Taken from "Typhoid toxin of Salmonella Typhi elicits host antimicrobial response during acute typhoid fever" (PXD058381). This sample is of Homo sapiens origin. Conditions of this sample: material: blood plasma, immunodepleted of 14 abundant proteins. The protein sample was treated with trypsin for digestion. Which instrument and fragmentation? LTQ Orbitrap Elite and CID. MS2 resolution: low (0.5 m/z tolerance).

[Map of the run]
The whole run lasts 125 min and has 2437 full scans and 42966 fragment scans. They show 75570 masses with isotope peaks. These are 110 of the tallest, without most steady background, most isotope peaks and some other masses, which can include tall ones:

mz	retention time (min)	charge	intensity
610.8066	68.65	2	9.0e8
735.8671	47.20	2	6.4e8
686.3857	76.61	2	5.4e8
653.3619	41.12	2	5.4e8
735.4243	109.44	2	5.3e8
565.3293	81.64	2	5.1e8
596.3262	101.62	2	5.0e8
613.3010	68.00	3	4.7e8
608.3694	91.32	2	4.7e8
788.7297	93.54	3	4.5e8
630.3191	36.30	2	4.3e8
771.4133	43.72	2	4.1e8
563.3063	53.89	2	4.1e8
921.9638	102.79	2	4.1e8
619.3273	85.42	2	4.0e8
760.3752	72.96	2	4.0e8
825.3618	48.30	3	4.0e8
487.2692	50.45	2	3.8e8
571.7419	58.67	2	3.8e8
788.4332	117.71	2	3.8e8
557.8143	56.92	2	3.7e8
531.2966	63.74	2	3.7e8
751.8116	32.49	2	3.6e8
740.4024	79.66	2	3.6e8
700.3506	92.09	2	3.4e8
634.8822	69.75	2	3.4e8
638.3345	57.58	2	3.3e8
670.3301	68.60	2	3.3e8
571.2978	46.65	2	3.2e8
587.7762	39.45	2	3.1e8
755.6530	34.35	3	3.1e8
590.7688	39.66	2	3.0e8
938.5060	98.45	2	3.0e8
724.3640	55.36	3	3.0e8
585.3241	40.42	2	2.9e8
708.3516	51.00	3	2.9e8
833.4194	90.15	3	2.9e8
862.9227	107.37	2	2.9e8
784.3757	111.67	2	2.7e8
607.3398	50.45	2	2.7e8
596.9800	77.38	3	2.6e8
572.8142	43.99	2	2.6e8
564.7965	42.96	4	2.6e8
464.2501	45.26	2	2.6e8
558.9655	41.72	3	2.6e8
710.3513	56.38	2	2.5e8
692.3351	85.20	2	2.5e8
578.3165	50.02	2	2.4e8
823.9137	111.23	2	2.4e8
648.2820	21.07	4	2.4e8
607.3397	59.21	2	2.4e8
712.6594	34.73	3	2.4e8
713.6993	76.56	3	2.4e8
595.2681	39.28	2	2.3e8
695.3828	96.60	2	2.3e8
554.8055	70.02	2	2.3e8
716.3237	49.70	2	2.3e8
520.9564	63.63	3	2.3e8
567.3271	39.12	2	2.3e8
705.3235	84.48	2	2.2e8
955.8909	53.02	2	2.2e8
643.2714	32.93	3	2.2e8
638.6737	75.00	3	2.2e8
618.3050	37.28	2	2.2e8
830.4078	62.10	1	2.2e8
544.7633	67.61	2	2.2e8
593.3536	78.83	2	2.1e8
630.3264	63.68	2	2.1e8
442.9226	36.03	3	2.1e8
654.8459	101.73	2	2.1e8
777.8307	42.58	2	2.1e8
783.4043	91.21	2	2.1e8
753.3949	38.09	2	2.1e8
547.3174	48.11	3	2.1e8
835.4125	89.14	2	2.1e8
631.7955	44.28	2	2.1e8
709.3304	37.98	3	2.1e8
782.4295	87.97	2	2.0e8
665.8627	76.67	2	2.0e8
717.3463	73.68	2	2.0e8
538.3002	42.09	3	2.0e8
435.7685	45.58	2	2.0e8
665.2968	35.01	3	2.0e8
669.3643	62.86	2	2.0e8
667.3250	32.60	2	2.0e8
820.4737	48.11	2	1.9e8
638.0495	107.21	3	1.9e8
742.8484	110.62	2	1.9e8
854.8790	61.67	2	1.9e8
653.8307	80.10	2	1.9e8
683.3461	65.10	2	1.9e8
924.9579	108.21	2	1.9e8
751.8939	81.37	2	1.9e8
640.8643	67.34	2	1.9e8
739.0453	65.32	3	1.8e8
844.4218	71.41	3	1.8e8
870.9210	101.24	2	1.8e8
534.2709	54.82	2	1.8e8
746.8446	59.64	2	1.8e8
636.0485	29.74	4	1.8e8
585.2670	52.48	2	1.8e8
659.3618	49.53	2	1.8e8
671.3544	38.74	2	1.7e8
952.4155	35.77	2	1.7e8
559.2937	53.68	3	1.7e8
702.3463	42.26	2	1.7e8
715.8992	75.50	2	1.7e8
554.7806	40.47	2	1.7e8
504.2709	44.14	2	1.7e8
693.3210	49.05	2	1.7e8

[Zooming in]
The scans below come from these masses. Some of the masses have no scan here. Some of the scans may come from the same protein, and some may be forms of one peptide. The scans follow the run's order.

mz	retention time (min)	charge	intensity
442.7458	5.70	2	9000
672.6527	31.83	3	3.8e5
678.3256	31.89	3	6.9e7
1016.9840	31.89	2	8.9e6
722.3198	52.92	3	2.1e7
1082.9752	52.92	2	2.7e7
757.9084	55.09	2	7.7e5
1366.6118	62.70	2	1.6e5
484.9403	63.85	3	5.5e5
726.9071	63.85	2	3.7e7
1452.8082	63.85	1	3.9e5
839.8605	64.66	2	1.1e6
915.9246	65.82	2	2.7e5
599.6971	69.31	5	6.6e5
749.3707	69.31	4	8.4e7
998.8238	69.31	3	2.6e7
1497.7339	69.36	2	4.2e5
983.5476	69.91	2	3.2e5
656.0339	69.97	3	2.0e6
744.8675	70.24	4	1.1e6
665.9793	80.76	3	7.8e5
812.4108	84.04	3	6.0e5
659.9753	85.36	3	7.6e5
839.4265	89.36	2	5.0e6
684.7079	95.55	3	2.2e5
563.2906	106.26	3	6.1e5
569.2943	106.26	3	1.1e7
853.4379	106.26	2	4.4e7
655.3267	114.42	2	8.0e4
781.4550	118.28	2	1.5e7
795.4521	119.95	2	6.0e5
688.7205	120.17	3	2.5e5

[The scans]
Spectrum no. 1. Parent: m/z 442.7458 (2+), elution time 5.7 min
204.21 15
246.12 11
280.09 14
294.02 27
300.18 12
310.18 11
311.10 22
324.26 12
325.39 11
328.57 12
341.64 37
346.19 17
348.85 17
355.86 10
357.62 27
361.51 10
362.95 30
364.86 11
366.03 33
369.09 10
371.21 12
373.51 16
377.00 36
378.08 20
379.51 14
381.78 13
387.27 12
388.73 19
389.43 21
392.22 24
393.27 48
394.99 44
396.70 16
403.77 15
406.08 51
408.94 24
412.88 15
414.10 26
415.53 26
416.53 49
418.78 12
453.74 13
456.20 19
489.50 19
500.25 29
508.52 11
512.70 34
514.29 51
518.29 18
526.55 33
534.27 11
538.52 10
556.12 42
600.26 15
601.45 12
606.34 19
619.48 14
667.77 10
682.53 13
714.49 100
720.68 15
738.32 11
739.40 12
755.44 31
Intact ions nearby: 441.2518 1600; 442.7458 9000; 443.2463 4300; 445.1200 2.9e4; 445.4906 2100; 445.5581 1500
Match: VASLHTEK
Confidence in the match: good
Peak annotations:
| m/z | ion |
|---|---|
| 377.00 | y3 |
| 514.29 | y4 |
| 714.49 | y6 |
| 393.27 | y7++ |
| 371.21 | b4 |
| 738.32 | b7 |

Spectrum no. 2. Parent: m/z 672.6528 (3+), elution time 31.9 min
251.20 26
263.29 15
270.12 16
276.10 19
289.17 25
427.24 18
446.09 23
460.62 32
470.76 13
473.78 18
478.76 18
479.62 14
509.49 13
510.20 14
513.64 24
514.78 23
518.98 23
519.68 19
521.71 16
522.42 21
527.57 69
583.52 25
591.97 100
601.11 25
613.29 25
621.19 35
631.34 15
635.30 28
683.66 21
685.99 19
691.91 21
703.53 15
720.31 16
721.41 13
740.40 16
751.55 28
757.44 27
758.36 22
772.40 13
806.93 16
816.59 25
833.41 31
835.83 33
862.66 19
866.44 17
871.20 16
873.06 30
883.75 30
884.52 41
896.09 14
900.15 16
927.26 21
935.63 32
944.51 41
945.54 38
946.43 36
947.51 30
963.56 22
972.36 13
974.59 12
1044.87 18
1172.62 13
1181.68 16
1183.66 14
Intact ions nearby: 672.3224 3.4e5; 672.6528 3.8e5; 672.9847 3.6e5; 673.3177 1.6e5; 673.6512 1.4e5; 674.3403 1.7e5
Match: not identified

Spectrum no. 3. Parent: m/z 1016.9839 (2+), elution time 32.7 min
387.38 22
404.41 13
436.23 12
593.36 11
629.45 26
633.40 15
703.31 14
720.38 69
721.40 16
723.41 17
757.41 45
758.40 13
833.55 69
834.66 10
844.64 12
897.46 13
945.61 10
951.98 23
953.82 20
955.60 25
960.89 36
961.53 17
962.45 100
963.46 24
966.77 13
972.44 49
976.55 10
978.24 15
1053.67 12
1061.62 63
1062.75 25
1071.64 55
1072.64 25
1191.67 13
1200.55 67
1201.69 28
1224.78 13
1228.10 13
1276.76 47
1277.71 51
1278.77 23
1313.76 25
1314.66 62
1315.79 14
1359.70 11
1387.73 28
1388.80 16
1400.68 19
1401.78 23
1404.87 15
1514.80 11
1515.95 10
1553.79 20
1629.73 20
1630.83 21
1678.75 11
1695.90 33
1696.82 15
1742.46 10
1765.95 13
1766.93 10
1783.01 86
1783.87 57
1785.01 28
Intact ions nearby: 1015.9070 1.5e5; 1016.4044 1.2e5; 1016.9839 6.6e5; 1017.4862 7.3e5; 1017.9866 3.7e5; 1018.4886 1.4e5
Match: IHSGSFQSQVELSNDQEK
Confidence in the match: firm
Peak annotations:
| m/z | ion |
|---|---|
| 404.41 | y3 |
| 633.40 | y5 |
| 720.38 | y6 |
| 833.55 | y7 |
| 962.45 | y8 |
| 1061.62 | y9 |
| 1276.76 | y11 |
| 1404.87 | y12 |
| 1695.90 | y15 |
| 1783.01 | y16 |
| 960.89 | y17++ |
| 629.45 | b6 |
| 757.41 | b7 |
| 844.64 | b8 |
| 972.44 | b9 |
| 1071.64 | b10 |
| 1200.55 | b11 |
| 1313.76 | b12 |
| 1400.68 | b13 |
| 1514.80 | b14 |
| 1629.73 | b15 |
| 387.38 | y3-NH3 |
| 945.61 | y8-NH3 |
| 1387.73 | y12-NH3 |
| 955.60 | b9-NH3 |
| 1053.67 | b10-H2O |
| 703.31 | y6-NH3 or y12++ |
| 721.40 | y6 M+1 |
| 758.40 | b7 M+1 |
| 834.66 | y7 M+1 |
| 963.46 | y8 M+1 |
| 1062.75 | y9 M+1 |
| 1072.64 | b10 M+1 |
| 1201.69 | b11 M+1 |
| 1388.80 | y12-NH3 M+1 |
| 1515.95 | b14 M+1 |
| 1630.83 | b15 M+1 |
| 1696.82 | y15 M+1 |
| 1783.87 | y16 M+1 |

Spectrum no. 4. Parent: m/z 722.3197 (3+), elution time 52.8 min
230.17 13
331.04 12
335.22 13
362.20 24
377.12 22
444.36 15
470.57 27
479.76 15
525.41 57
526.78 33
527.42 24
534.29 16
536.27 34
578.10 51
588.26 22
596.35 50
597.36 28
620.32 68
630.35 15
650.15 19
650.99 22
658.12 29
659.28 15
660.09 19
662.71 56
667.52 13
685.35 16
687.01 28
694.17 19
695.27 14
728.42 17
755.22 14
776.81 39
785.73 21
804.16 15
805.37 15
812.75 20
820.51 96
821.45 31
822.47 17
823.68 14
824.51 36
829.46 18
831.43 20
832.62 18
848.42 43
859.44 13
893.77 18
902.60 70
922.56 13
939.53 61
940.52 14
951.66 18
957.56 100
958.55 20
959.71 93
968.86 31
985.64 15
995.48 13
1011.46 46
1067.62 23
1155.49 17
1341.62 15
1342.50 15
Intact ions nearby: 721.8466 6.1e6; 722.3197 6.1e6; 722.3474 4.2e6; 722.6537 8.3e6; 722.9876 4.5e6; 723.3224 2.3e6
Match: TQFNNNEYSQDLDAYNTK
Confidence in the match: firm
Peak annotations:
| m/z | ion |
|---|---|
| 362.20 | y3 |
| 525.41 | y4 |
| 596.35 | y5 |
| 824.51 | y7 |
| 939.53 | y8 |
| 470.57 | y8++ |
| 1067.62 | y9 |
| 534.29 | y9++ |
| 578.10 | y10++ |
| 968.86 | y16++ |
| 230.17 | b2 |
| 377.12 | b3 |
| 848.42 | b7 |
| 1011.46 | b8 |
| 1341.62 | b11 |
| 785.73 | b13++ |
| 902.60 | b15++ |
| 959.71 | b16++ |
| 588.26 | b5-NH3 |
| 831.43 | b7-NH3 |
| 940.52 | y8 M+1 |
| 1342.50 | b11 M+1 |

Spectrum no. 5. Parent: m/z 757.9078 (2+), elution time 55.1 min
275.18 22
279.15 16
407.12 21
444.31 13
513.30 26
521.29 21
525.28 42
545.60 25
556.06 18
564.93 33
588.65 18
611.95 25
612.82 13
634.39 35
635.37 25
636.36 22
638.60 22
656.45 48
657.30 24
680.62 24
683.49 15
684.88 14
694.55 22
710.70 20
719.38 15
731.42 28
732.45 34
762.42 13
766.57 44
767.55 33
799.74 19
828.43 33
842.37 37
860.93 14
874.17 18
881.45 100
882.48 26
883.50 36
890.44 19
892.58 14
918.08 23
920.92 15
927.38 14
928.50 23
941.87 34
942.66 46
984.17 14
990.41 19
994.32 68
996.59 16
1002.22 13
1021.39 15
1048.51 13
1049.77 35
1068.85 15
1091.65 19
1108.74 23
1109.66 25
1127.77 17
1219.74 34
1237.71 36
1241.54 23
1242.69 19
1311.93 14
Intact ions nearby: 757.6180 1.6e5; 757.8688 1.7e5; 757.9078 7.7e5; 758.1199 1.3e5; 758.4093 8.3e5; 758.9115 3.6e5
Match: [+27.9949]-HIQNIDIQHLAGK
Confidence in the match: fair
Peak annotations:
| m/z | ion |
|---|---|
| 275.18 | y3 |
| 525.28 | y5 |
| 766.57 | y7 |
| 881.45 | y8 |
| 994.32 | y9 |
| 1108.74 | y10 |
| 279.15 | b2 |
| 407.12 | b3 |
| 521.29 | b4 |
| 634.39 | b5 |
| 990.41 | b8 |
| 656.45 | b11++ |
| 1091.65 | y10-NH3 |
| 731.42 | b6-H2O |
| 1109.66 | b9-H2O |
| 882.48 | y8 M+1 |

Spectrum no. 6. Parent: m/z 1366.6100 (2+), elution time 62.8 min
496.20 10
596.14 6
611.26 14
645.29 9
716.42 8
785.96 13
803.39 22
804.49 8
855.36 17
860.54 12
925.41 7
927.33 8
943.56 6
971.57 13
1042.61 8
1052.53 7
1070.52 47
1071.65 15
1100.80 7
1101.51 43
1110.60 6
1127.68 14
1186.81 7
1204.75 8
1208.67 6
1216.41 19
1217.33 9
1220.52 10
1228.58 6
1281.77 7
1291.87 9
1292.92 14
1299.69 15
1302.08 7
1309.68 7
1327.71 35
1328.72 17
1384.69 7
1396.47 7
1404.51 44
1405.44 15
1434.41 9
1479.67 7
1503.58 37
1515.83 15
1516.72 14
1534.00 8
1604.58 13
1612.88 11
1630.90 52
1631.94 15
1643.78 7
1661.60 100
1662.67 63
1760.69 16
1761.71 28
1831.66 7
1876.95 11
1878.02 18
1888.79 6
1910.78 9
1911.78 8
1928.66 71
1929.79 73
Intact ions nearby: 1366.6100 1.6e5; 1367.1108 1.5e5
Match: KGISTSAASPAVGTVGMDMDEDDDFSK isolated at M+1
Confidence in the match: firm
Peak annotations:
| m/z | ion |
|---|---|
| 496.20 | y4 |
| 611.26 | y5 |
| 855.36 | y7 |
| 1101.51 | y9 |
| 1216.41 | y10 |
| 1404.51 | y12 |
| 1503.58 | y13 |
| 1604.58 | y14 |
| 1661.60 | y15 |
| 1760.69 | y16 |
| 1831.66 | y17 |
| 1928.66 | y18 |
| 1302.08 | y26++ |
| 645.29 | b7 |
| 716.42 | b8 |
| 803.39 | b9 |
| 971.57 | b11 |
| 1070.52 | b12 |
| 1127.68 | b13 |
| 1228.58 | b14 |
| 1327.71 | b15 |
| 1384.69 | b16 |
| 1515.83 | b17 |
| 1630.90 | b18 |
| 1761.71 | b19 |
| 1876.95 | b20 |
| 1910.78 | y18-H2O |
| 1052.53 | b12-H2O |
| 1110.60 | b13-NH3 |
| 1309.68 | b15-H2O |
| 1612.88 | b18-H2O |
| 943.56 | a11 |
| 1042.61 | a12 |
| 1299.69 | a15 |
| 804.49 | b9 M+1 |
| 1071.65 | b12 M+1 |
| 1217.33 | y10 M+1 |
| 1328.72 | b15 M+1 |
| 1405.44 | y12 M+1 |
| 1516.72 | b17 M+1 |
| 1631.94 | b18 M+1 |
| 1662.67 | y15 M+1 |
| 1929.79 | y18 M+1 |

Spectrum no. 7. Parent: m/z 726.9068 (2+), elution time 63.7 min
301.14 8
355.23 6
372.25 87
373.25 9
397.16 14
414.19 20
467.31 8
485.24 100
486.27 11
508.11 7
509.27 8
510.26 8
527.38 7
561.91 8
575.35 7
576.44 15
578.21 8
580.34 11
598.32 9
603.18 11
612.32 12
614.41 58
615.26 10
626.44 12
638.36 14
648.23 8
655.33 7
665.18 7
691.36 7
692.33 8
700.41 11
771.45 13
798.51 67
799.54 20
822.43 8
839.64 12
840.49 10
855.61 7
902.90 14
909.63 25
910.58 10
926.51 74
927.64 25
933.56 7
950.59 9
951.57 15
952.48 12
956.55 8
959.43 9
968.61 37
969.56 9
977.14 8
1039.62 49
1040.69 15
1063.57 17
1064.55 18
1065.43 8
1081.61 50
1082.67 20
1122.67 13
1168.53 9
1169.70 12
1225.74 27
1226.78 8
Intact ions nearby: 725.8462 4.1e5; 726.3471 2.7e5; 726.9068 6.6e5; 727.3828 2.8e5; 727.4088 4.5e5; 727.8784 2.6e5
Match: LNGEIQALELPQK
Confidence in the match: firm
Peak annotations:
| m/z | ion |
|---|---|
| 372.25 | y3 |
| 485.24 | y4 |
| 614.41 | y5 |
| 798.51 | y7 |
| 926.51 | y8 |
| 1039.62 | y9 |
| 1168.53 | y10 |
| 1225.74 | y11 |
| 414.19 | b4 |
| 527.38 | b5 |
| 655.33 | b6 |
| 968.61 | b9 |
| 1081.61 | b10 |
| 467.31 | y4-H2O |
| 397.16 | b4-NH3 |
| 509.27 | b5-H2O |
| 510.26 | b5-NH3 |
| 638.36 | b6-NH3 |
| 822.43 | b8-NH3 |
| 950.59 | b9-H2O |
| 951.57 | b9-NH3 |
| 1063.57 | b10-H2O |
| 1064.55 | b10-NH3 |
| 373.25 | y3 M+1 |
| 486.27 | y4 M+1 |
| 615.26 | y5 M+1 |
| 799.54 | y7 M+1 |
| 927.64 | y8 M+1 |
| 969.56 | b9 M+1 |
| 1040.69 | y9 M+1 |
| 1065.43 | b10-NH3 M+1 |
| 1082.67 | b10 M+1 |
| 1226.78 | y11 M+1 |

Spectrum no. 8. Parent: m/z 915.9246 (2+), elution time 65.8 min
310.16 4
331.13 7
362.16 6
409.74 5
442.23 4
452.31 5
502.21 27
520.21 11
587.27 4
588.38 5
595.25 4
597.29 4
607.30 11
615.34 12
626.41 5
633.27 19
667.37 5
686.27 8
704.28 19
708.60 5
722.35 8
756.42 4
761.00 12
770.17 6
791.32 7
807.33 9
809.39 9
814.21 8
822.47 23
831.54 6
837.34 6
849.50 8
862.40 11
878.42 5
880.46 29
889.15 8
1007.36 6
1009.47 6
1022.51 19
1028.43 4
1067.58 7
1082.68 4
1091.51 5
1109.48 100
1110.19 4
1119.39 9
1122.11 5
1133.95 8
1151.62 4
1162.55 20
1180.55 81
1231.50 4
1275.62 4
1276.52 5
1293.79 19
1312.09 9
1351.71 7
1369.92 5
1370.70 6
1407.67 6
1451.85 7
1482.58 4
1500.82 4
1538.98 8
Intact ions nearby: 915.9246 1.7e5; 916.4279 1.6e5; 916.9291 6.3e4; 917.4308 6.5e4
Match: EYSGTIASEANTYLN[-17.0265]SK
Confidence in the match: fair
Peak annotations:
| m/z | ion |
|---|---|
| 331.13 | y3 |
| 607.30 | y5 |
| 822.47 | y7 |
| 1022.51 | y9 |
| 1109.48 | y10 |
| 1180.55 | y11 |
| 1293.79 | y12 |
| 1451.85 | y14 |
| 722.35 | b7 |
| 809.39 | b8 |
| 1009.47 | b10 |
| 1500.82 | b14 |
| 1091.51 | y10-H2O |
| 1162.55 | y11-H2O |
| 1275.62 | y12-H2O |
| 761.00 | y15-H2O++ |
| 362.16 | b3-H2O |
| 520.21 | b5-H2O |
| 633.27 | b6-H2O |
| 704.28 | b7-H2O |
| 791.32 | b8-H2O |
| 1370.70 | b13-NH3 |

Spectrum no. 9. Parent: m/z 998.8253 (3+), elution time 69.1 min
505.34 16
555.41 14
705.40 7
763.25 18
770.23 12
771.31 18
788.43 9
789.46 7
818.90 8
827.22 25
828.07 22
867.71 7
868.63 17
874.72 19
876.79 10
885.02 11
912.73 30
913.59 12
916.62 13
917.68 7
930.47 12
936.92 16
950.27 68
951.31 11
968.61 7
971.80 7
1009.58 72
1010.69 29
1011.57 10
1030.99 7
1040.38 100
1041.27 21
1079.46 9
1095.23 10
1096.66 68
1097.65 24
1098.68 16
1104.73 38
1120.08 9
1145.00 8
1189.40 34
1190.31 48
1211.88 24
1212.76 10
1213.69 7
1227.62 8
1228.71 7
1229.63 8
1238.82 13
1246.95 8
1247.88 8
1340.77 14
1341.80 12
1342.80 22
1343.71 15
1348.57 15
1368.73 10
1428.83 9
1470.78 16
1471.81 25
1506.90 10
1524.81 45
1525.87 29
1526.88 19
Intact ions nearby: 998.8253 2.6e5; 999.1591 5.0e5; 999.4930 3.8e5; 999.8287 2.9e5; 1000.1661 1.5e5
Match: GMADQDGLKPTIDKPSEDSPPLEMLGPR
Confidence in the match: good
Peak annotations:
| m/z | ion |
|---|---|
| 1009.58 | y9 |
| 505.34 | y9++ |
| 1096.66 | y10 |
| 1340.77 | y12 |
| 1524.81 | y14 |
| 763.25 | y14++ |
| 827.22 | y15++ |
| 1040.38 | y19++ |
| 1189.40 | y22++ |
| 1246.95 | y23++ |
| 788.43 | b8 |
| 916.62 | b9 |
| 1227.62 | b12 |
| 1342.80 | b13 |
| 1470.78 | b14 |
| 950.27 | b18++ |
| 1211.88 | b23++ |
| 555.41 | y5-H2O |
| 1030.99 | y19-H2O++ |
| 1095.23 | y20-H2O++ |
| 771.31 | b8-NH3 |
| 912.73 | y25+++ or y8 |
| 917.68 | b9 M+1 |
| 1010.69 | y9 M+1 |
| 1097.65 | y10 M+1 |
| 1228.71 | b12 M+1 |
| 1341.80 | y12 M+1 |
| 1343.71 | b13 M+1 |
| 1525.87 | y14 M+1 |

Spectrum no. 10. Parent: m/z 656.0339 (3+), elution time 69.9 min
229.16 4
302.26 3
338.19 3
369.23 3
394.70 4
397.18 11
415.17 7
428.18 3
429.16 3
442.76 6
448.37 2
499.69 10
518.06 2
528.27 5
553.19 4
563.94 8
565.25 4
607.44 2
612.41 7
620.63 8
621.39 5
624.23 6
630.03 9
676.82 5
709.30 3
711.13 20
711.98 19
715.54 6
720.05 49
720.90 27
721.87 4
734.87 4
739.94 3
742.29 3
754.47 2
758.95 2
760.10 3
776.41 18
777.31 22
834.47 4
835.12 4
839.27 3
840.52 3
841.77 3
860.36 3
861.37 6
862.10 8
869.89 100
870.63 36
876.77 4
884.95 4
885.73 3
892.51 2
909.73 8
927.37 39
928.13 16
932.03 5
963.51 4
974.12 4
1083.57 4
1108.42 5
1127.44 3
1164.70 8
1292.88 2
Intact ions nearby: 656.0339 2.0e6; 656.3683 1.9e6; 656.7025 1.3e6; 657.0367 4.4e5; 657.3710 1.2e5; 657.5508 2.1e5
Match: LN[+0.9840]GEIQALELPQKAEALK
Confidence in the match: firm
Peak annotations:
| m/z | ion |
|---|---|
| 499.69 | y9++ |
| 563.94 | y10++ |
| 620.63 | y11++ |
| 720.05 | y13++ |
| 776.41 | y14++ |
| 869.89 | y16++ |
| 927.37 | y17++ |
| 229.16 | b2 |
| 415.17 | b4 |
| 528.27 | b5 |
| 711.13 | y13-H2O++ |
| 397.18 | b4-H2O |

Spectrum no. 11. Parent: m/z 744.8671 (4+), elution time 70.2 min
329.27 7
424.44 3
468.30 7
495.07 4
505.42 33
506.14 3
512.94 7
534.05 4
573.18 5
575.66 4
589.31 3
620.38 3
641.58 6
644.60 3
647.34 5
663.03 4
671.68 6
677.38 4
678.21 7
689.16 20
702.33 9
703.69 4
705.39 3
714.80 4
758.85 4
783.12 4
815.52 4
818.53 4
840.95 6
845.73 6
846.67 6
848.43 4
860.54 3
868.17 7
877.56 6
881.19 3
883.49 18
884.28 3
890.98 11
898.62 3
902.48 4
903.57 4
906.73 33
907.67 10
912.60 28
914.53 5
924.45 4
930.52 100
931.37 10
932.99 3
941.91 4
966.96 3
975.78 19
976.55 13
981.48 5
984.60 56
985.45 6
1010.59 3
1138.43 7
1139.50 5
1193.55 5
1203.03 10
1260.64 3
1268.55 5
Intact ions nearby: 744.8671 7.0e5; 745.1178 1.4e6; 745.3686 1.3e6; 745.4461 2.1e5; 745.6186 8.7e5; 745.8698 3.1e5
Match: GMAD[-18.0106]QDGLKPTIDKPSEDSPPLEMLGPR
Confidence in the match: speculative
Next best: GMADQD[-18.0106]GLKPTIDKPSEDSPPLEMLGPR, speculative; GMADQDGLKPT[-18.0106]IDKPSEDSPPLEMLGPR, speculative
Peak annotations, assuming the first:
| m/z | ion |
|---|---|
| 702.33 | y6 |
| 815.52 | y7 |
| 912.60 | y8 |
| 505.42 | y9++ |
| 906.73 | y25+++ |
| 930.52 | y26+++ |
| 898.62 | b9 |
| 883.49 | b17++ |
| 984.60 | b19++ |
| 689.16 | b20+++ |
| 1203.03 | b23++ |
| 975.78 | b19-H2O++ |

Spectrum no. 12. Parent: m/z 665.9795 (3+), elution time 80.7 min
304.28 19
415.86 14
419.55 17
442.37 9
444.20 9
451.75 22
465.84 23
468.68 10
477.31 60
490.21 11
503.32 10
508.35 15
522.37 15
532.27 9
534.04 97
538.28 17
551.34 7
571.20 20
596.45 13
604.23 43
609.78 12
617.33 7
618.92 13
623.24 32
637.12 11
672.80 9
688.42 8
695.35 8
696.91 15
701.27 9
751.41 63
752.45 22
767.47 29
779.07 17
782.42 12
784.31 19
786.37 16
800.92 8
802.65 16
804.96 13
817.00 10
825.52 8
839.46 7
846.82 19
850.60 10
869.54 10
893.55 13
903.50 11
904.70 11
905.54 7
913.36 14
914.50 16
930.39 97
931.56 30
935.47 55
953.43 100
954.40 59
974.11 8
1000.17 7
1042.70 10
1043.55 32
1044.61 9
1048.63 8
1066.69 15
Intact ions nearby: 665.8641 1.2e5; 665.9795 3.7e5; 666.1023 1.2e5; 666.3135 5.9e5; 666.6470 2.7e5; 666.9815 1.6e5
Match: LPQQANDYLN[+0.9840]SFNWER
Confidence in the match: good
Peak annotations:
| m/z | ion |
|---|---|
| 304.28 | y2 |
| 490.21 | y3 |
| 604.23 | y4 |
| 751.41 | y5 |
| 953.43 | y7 |
| 477.31 | y7++ |
| 1066.69 | y8 |
| 534.04 | y8++ |
| 672.80 | y10++ |
| 893.55 | y14++ |
| 538.28 | b5 |
| 767.47 | b7 |
| 930.39 | b8 |
| 465.84 | b8++ |
| 1043.55 | b9 |
| 522.37 | b9++ |
| 623.24 | b11++ |
| 696.91 | b12++ |
| 846.82 | b14++ |
| 752.45 | y5 M+1 |
| 931.56 | b8 M+1 |
| 954.40 | y7 M+1 |
| 1044.61 | b9 M+1 |

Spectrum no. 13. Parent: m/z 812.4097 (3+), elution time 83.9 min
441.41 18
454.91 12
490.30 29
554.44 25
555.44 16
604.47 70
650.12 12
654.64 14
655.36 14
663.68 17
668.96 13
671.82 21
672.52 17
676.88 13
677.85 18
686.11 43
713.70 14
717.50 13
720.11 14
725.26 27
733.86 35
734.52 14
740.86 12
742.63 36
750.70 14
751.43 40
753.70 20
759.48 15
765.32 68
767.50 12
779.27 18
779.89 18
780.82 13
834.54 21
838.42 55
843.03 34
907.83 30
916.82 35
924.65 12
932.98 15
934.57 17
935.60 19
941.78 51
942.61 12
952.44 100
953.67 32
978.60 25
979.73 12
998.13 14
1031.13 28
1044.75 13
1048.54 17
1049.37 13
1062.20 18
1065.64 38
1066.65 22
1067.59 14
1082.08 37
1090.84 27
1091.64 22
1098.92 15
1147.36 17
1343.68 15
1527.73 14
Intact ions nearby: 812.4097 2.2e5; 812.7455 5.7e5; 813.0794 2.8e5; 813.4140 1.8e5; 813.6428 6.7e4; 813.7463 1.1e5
Against scan 12, the neutral mass is about 439.29 Da heavier. Shared peaks include scan 12's y3, y5 and y10++. Shifted by that mass, divided by the ion's charge: that scan's b11++ to 843.03 (b16++ here), b12++ to 916.82 (b17++ here).
Match: AALGKLPQQANDYLNSFNWER
Confidence in the match: firm
Peak annotations:
| m/z | ion |
|---|---|
| 490.30 | y3 |
| 751.43 | y5 |
| 838.42 | y6 |
| 952.44 | y7 |
| 1065.64 | y8 |
| 1343.68 | y10 |
| 672.52 | y10++ |
| 941.78 | y15++ |
| 998.13 | y16++ |
| 1062.20 | y17++ |
| 1090.84 | y18++ |
| 1147.36 | y19++ |
| 441.41 | b5 |
| 554.44 | b6 |
| 978.60 | b10 |
| 686.11 | b13++ |
| 742.63 | b14++ |
| 843.03 | b16++ |
| 916.82 | b17++ |
| 1048.54 | y8-NH3 |
| 676.88 | b13-H2O++ |
| 604.47 | b12++ or y4 |
| 765.32 | y12++ or y19+++ |
| 979.73 | b10 M+1 |
| 1049.37 | y8-NH3 M+1 |

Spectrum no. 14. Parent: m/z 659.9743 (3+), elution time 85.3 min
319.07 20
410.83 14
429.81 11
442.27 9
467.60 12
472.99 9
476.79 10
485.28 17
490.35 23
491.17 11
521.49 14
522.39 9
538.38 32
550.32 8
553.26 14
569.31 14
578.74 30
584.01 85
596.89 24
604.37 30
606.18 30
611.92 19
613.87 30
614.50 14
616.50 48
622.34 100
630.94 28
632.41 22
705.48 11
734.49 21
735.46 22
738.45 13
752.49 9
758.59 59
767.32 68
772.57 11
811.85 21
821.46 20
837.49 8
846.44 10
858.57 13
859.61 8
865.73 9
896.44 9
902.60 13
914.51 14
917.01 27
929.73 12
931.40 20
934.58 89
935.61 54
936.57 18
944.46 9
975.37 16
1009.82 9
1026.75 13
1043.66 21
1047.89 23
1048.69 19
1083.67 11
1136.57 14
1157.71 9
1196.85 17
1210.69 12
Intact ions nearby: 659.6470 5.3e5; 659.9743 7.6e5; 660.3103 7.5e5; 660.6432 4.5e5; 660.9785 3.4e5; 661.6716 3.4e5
Relative to scan 12, the neutral mass is about 18.02 Da lighter. Shared peaks include scan 12's b5, b7, b9 and y3.
Match: LPQQANDYLNSFN[-17.0265]WER
Confidence in the match: tentative
Next best: LPQQANDYLN[-17.0265]SFNWER, speculative
Peak annotations, assuming the first:
| m/z | ion |
|---|---|
| 490.35 | y3 |
| 734.49 | y5 |
| 821.46 | y6 |
| 606.18 | y9++ |
| 538.38 | b5 |
| 767.32 | b7 |
| 1043.66 | b9 |
| 1157.71 | b10 |
| 902.60 | b15++ |
| 569.31 | y4-H2O |
| 613.87 | b11-H2O++ |

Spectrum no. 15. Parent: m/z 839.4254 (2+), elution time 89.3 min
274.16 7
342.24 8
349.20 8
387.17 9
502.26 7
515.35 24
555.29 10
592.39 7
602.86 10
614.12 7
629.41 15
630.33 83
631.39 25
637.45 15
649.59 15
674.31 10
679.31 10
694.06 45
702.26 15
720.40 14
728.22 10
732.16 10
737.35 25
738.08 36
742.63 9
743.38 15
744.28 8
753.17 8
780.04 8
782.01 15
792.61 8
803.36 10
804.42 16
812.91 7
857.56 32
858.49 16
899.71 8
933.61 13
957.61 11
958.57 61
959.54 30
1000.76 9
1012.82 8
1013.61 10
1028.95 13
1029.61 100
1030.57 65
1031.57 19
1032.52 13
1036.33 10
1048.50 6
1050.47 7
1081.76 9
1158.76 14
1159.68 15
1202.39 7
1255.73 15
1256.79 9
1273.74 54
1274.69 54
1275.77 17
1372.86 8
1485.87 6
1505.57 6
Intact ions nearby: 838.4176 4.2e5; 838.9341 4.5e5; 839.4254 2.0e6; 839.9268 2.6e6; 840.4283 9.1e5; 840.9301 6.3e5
Match: GFSLDEATNLN[+0.9840]GGLLR
Confidence in the match: good
Peak annotations:
| m/z | ion |
|---|---|
| 515.35 | y5 |
| 630.33 | y6 |
| 743.38 | y7 |
| 857.56 | y8 |
| 958.57 | y9 |
| 1029.61 | y10 |
| 1158.76 | y11 |
| 1273.74 | y12 |
| 637.45 | y12++ |
| 694.06 | y13++ |
| 737.35 | y14++ |
| 720.40 | b7 |
| 1048.50 | b10 |
| 1255.73 | y12-H2O |
| 274.16 | b3-H2O |
| 387.17 | b4-H2O |
| 502.26 | b5-H2O |
| 702.26 | b7-H2O |
| 803.36 | b8-H2O |
| 1202.39 | b12-H2O |
| 1372.86 | b14-H2O |
| 1485.87 | b15-H2O |
| 744.28 | y7 M+1 |
| 858.49 | y8 M+1 |
| 959.54 | y9 M+1 |
| 1030.57 | y10 M+1 |
| 1256.79 | y12-H2O M+1 |
| 1274.69 | y12 M+1 |

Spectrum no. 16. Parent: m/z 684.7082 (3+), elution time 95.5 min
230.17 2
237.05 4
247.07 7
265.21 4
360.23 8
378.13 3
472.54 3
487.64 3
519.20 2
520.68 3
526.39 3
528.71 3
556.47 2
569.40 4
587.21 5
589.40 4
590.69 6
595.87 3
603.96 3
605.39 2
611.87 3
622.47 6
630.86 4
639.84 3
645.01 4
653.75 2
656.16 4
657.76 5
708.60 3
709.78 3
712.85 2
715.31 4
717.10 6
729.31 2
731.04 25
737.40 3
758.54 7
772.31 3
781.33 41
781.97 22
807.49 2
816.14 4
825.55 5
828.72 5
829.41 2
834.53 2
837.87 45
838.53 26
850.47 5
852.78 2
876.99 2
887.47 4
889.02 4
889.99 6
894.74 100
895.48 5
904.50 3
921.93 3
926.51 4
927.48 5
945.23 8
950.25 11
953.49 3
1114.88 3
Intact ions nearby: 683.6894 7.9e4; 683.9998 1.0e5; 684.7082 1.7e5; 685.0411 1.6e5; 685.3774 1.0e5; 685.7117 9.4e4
Match: YTIITTPPLKDFSLWEK
Confidence in the match: firm
Peak annotations:
| m/z | ion |
|---|---|
| 731.04 | y12++ |
| 781.33 | y13++ |
| 837.87 | y14++ |
| 894.74 | y15++ |
| 265.21 | b2 |
| 378.13 | b3 |
| 887.47 | b8 |
| 622.47 | b11++ |
| 889.02 | b15++ |
| 247.07 | b2-H2O |
| 360.23 | b3-H2O |

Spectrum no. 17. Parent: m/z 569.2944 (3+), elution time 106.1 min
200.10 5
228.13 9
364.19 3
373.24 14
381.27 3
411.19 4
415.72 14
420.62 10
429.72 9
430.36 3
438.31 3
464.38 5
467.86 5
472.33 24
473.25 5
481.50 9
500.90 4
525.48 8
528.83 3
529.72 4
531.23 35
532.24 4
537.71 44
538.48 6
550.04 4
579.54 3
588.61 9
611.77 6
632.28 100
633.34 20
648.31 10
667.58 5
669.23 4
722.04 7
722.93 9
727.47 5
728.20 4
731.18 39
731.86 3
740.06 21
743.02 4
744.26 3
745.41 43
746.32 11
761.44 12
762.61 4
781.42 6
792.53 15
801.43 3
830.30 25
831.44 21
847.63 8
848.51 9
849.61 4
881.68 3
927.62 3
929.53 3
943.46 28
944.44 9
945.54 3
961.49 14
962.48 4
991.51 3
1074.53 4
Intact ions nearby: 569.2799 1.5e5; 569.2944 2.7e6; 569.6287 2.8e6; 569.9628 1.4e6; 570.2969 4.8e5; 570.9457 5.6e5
Match: NIQEYLSILTDPDGK
Confidence in the match: firm
Peak annotations:
| m/z | ion |
|---|---|
| 531.23 | y5 |
| 632.28 | y6 |
| 745.41 | y7 |
| 373.24 | y7++ |
| 429.72 | y8++ |
| 740.06 | y13++ |
| 228.13 | b2 |
| 648.31 | b5 |
| 761.44 | b6 |
| 848.51 | b7 |
| 961.49 | b8 |
| 481.50 | b8++ |
| 1074.53 | b9 |
| 537.71 | b9++ |
| 588.61 | b10++ |
| 830.30 | b7-H2O |
| 415.72 | b7-H2O++ |
| 943.46 | b8-H2O |
| 472.33 | b8-H2O++ |
| 528.83 | b9-H2O++ |
| 200.10 | a2 |
| 532.24 | y5 M+1 |
| 633.34 | y6 M+1 |
| 746.32 | y7 M+1 |
| 762.61 | b6 M+1 |
| 849.61 | b7 M+1 |
| 944.44 | b8-H2O M+1 |
| 962.48 | b8 M+1 |

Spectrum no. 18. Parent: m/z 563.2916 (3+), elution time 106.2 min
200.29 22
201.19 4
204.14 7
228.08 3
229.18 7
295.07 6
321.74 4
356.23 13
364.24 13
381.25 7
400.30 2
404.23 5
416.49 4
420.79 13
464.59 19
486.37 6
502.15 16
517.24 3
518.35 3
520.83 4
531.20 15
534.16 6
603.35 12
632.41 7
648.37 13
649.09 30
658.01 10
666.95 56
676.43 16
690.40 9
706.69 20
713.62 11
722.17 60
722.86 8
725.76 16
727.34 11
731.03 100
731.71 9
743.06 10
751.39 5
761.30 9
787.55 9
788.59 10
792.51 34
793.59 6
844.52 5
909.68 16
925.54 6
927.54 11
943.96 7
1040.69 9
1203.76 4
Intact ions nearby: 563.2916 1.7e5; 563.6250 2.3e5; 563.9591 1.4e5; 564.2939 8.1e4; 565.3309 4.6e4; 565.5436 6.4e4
Match: NIQEYLSILT[-18.0106]DPDGK
Confidence in the match: tentative
Next best: NIQEYLS[-18.0106]ILTDPDGK, speculative
Peak annotations, assuming the first:
| m/z | ion |
|---|---|
| 204.14 | y2 |
| 531.20 | y5 |
| 727.34 | y7 |
| 364.24 | y7++ |
| 420.79 | y8++ |
| 927.54 | y9 |
| 464.59 | y9++ |
| 1040.69 | y10 |
| 520.83 | y10++ |
| 1203.76 | y11 |
| 666.95 | y12++ |
| 731.03 | y13++ |
| 787.55 | y14++ |
| 228.08 | b2 |
| 356.23 | b3 |
| 648.37 | b5 |
| 761.30 | b6 |
| 381.25 | b6++ |
| 743.06 | b13++ |
| 658.01 | y12-H2O++ |
| 722.17 | y13-H2O++ |
| 676.43 | b12-H2O++ |

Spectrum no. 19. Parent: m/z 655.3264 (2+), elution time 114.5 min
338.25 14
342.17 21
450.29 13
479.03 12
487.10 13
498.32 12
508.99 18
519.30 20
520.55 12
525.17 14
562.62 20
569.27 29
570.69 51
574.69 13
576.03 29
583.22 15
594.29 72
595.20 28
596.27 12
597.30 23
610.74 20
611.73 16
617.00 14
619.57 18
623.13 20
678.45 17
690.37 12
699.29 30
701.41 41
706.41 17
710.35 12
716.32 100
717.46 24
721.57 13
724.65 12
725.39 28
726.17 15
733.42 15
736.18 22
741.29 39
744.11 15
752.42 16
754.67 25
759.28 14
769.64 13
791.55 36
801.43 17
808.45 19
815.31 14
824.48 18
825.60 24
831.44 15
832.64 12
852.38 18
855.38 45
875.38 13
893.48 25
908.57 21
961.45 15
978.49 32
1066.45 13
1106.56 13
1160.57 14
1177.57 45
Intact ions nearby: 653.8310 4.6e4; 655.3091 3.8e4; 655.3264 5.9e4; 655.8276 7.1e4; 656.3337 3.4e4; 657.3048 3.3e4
Match: LEVLNFDFQAN
Confidence in the match: firm
Peak annotations:
| m/z | ion |
|---|---|
| 594.29 | y5 |
| 741.29 | y6 |
| 855.38 | y7 |
| 342.17 | b3 |
| 569.27 | b5 |
| 716.32 | b6 |
| 831.44 | b7 |
| 978.49 | b8 |
| 1106.56 | b9 |
| 1177.57 | b10 |
| 961.45 | b8-NH3 |
| 1160.57 | b10-NH3 |
| 595.20 | y5 M+1 |
| 717.46 | b6 M+1 |

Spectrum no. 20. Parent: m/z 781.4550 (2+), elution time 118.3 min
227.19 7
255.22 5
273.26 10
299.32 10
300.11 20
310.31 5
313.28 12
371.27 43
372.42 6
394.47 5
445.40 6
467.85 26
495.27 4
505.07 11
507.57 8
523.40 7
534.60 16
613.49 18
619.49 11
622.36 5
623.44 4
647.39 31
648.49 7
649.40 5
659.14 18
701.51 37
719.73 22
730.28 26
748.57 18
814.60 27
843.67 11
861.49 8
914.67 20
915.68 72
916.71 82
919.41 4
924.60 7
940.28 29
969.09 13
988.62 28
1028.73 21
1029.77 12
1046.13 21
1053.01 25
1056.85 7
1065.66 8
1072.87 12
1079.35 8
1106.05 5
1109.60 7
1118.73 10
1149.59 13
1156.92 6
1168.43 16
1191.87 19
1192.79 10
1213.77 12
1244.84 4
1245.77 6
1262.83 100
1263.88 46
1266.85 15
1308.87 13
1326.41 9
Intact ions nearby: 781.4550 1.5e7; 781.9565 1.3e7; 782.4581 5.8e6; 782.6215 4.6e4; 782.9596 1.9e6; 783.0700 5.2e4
Match: LWAYLTIQELLAK
Confidence in the match: firm
Peak annotations:
| m/z | ion |
|---|---|
| 701.51 | y6 |
| 814.60 | y7 |
| 915.68 | y8 |
| 1028.73 | y9 |
| 1191.87 | y10 |
| 1262.83 | y11 |
| 300.11 | b2 |
| 371.27 | b3 |
| 647.39 | b5 |
| 748.57 | b6 |
| 861.49 | b7 |
| 1118.73 | b9 |
| 313.28 | y3-H2O |
| 1244.84 | y11-H2O |
| 1245.77 | y11-NH3 |
| 1213.77 | b10-H2O |
| 619.49 | a5 |
| 372.42 | b3 M+1 |
| 648.49 | b5 M+1 |
| 1029.77 | y9 M+1 |
| 1192.79 | y10 M+1 |
| 1263.88 | y11 M+1 |

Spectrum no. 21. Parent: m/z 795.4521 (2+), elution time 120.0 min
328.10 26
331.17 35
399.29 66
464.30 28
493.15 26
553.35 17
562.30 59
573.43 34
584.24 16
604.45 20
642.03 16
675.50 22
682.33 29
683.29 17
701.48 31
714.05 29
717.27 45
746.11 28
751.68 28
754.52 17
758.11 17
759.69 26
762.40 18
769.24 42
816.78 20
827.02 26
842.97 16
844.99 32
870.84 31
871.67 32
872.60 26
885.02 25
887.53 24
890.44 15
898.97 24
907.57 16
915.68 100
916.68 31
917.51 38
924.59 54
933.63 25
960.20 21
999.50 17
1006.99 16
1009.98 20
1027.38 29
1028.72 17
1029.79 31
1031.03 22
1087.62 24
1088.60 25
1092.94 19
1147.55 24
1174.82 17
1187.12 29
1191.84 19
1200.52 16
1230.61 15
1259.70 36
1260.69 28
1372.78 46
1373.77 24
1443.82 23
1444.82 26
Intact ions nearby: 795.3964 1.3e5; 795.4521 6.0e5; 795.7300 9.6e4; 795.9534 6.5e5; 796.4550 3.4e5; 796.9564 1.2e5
Relative to scan 20, this peptide measures about 27.99 Da heavier. Shared peaks include that scan's y6, y8, y9 and y10. Shifted by that mass: that scan's b2 to 328.10, b3 to 399.29, b5 to 675.50.
Match: [+27.9949]-LWAYLTIQELLAK
Confidence in the match: good
Peak annotations:
| m/z | ion |
|---|---|
| 331.17 | y3 |
| 573.43 | y5 |
| 701.48 | y6 |
| 915.68 | y8 |
| 1028.72 | y9 |
| 1191.84 | y10 |
| 328.10 | b2 |
| 399.29 | b3 |
| 562.30 | b4 |
| 675.50 | b5 |
| 1259.70 | b10 |
| 1372.78 | b11 |
| 1443.82 | b12 |
| 999.50 | b8-H2O |
| 916.68 | y8 M+1 |
| 1260.69 | b10 M+1 |
| 1373.77 | b11 M+1 |
| 1444.82 | b12 M+1 |

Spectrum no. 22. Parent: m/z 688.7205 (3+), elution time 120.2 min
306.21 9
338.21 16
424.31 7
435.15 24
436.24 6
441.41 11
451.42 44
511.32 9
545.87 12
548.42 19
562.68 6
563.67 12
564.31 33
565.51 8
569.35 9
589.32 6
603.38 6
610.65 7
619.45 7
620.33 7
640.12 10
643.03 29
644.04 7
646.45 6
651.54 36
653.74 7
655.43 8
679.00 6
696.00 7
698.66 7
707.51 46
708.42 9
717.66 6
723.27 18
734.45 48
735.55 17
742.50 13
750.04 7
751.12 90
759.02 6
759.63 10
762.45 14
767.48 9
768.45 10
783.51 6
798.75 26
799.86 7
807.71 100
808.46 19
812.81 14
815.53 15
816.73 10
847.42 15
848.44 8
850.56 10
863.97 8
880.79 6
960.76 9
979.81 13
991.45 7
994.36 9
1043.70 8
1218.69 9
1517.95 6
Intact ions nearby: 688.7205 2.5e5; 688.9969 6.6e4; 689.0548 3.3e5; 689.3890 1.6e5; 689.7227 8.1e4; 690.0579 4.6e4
Match: [+27.9949]-VPLLLSEPINIIDALEMR
Confidence in the match: good
Peak annotations:
| m/z | ion |
|---|---|
| 306.21 | y2 |
| 435.15 | y3 |
| 548.42 | y4 |
| 619.45 | y5 |
| 734.45 | y6 |
| 847.42 | y7 |
| 424.31 | y7++ |
| 643.03 | y11++ |
| 707.51 | y12++ |
| 751.12 | y13++ |
| 807.71 | y14++ |
| 863.97 | y15++ |
| 338.21 | b3 |
| 451.42 | b4 |
| 564.31 | b5 |
| 651.54 | b6 |
| 723.27 | b13++ |
| 759.02 | b14++ |
| 815.53 | b15++ |
| 698.66 | y12-H2O++ |
| 762.45 | b7-H2O |
| 750.04 | b14-H2O++ |
| 960.76 | y8 or y17-NH3++ |
| 436.24 | y3 M+1 |
| 565.51 | b5 M+1 |
| 735.55 | y6 M+1 |
| 848.44 | y7 M+1 |

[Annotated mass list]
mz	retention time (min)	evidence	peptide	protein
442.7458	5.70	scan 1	VASLHTEK	APOB
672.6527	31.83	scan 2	not assigned	-
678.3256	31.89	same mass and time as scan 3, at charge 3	IHSGSFQSQVELSNDQEK	APOB
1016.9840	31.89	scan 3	IHSGSFQSQVELSNDQEK	APOB
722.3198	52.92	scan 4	TQFNNNEYSQDLDAYNTK	APOB
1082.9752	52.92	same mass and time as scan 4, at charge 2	TQFNNNEYSQDLDAYNTK	APOB
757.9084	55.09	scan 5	[+27.9949]-HIQNIDIQHLAGK (uncertain)	APOB, if the peptide is right
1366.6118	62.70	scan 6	KGISTSAASPAVGTVGMDMDEDDDFSK isolated at M+1	APOB
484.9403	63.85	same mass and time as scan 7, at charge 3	LNGEIQALELPQK	APOB
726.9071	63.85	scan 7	LNGEIQALELPQK	APOB
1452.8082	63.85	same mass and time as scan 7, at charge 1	LNGEIQALELPQK	APOB
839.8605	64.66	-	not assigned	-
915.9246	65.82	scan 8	EYSGTIASEANTYLN[-17.0265]SK (uncertain)	APOB, if the peptide is right
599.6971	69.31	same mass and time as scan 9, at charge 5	GMADQDGLKPTIDKPSEDSPPLEMLGPR	ITIH1
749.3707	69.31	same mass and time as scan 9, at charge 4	GMADQDGLKPTIDKPSEDSPPLEMLGPR	ITIH1
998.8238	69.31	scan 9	GMADQDGLKPTIDKPSEDSPPLEMLGPR	ITIH1
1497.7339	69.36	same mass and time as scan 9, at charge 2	GMADQDGLKPTIDKPSEDSPPLEMLGPR	ITIH1
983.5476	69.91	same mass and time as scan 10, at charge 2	LN[+0.9840]GEIQALELPQKAEALK	APOB
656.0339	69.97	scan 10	LN[+0.9840]GEIQALELPQKAEALK	APOB
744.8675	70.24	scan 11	GMAD[-18.0106]QDGLKPTIDKPSEDSPPLEMLGPR (only a guess)	ITIH1, if the peptide is right
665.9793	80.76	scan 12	LPQQANDYLN[+0.9840]SFNWER	APOB
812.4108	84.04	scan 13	AALGKLPQQANDYLNSFNWER	APOB
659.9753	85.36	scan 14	LPQQANDYLNSFN[-17.0265]WER (uncertain)	APOB, if the peptide is right
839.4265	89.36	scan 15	GFSLDEATNLN[+0.9840]GGLLR	ITIH1
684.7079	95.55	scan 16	YTIITTPPLKDFSLWEK	APOB
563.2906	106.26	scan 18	NIQEYLSILT[-18.0106]DPDGK (only a guess)	APOB, if the peptide is right
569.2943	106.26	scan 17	NIQEYLSILTDPDGK	APOB
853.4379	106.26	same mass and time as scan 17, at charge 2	NIQEYLSILTDPDGK	APOB
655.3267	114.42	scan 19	LEVLNFDFQAN	APOB
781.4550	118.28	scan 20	LWAYLTIQELLAK	ITIH1
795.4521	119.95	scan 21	[+27.9949]-LWAYLTIQELLAK	ITIH1
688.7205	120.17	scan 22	[+27.9949]-VPLLLSEPINIIDALEMR	APOB

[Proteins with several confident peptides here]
- Scans 1, 3, 4, 6, 7, 10, 12, 13, 16, 17, 19 and 22: 12 peptides of Apolipoprotein B-100 (APOB, P04114). These scans cover residues 1985-2002, 2026-2043, 2113-2133, 2450-2467, 2801-2811, 2857-2864, 3139-3155, 3639-3656, 3995-4021 and 4447-4461 of its 4563 residues. Scans 5, 8, 14 and 18 may belong here too.
- Scans 9, 15, 20 and 21: 3 peptides of Inter-alpha-trypsin inhibitor heavy chain H1 (ITIH1, P19827). These scans cover residues 361-376, 565-577 and 613-640 of its 911 residues. Scan 11 may belong here too.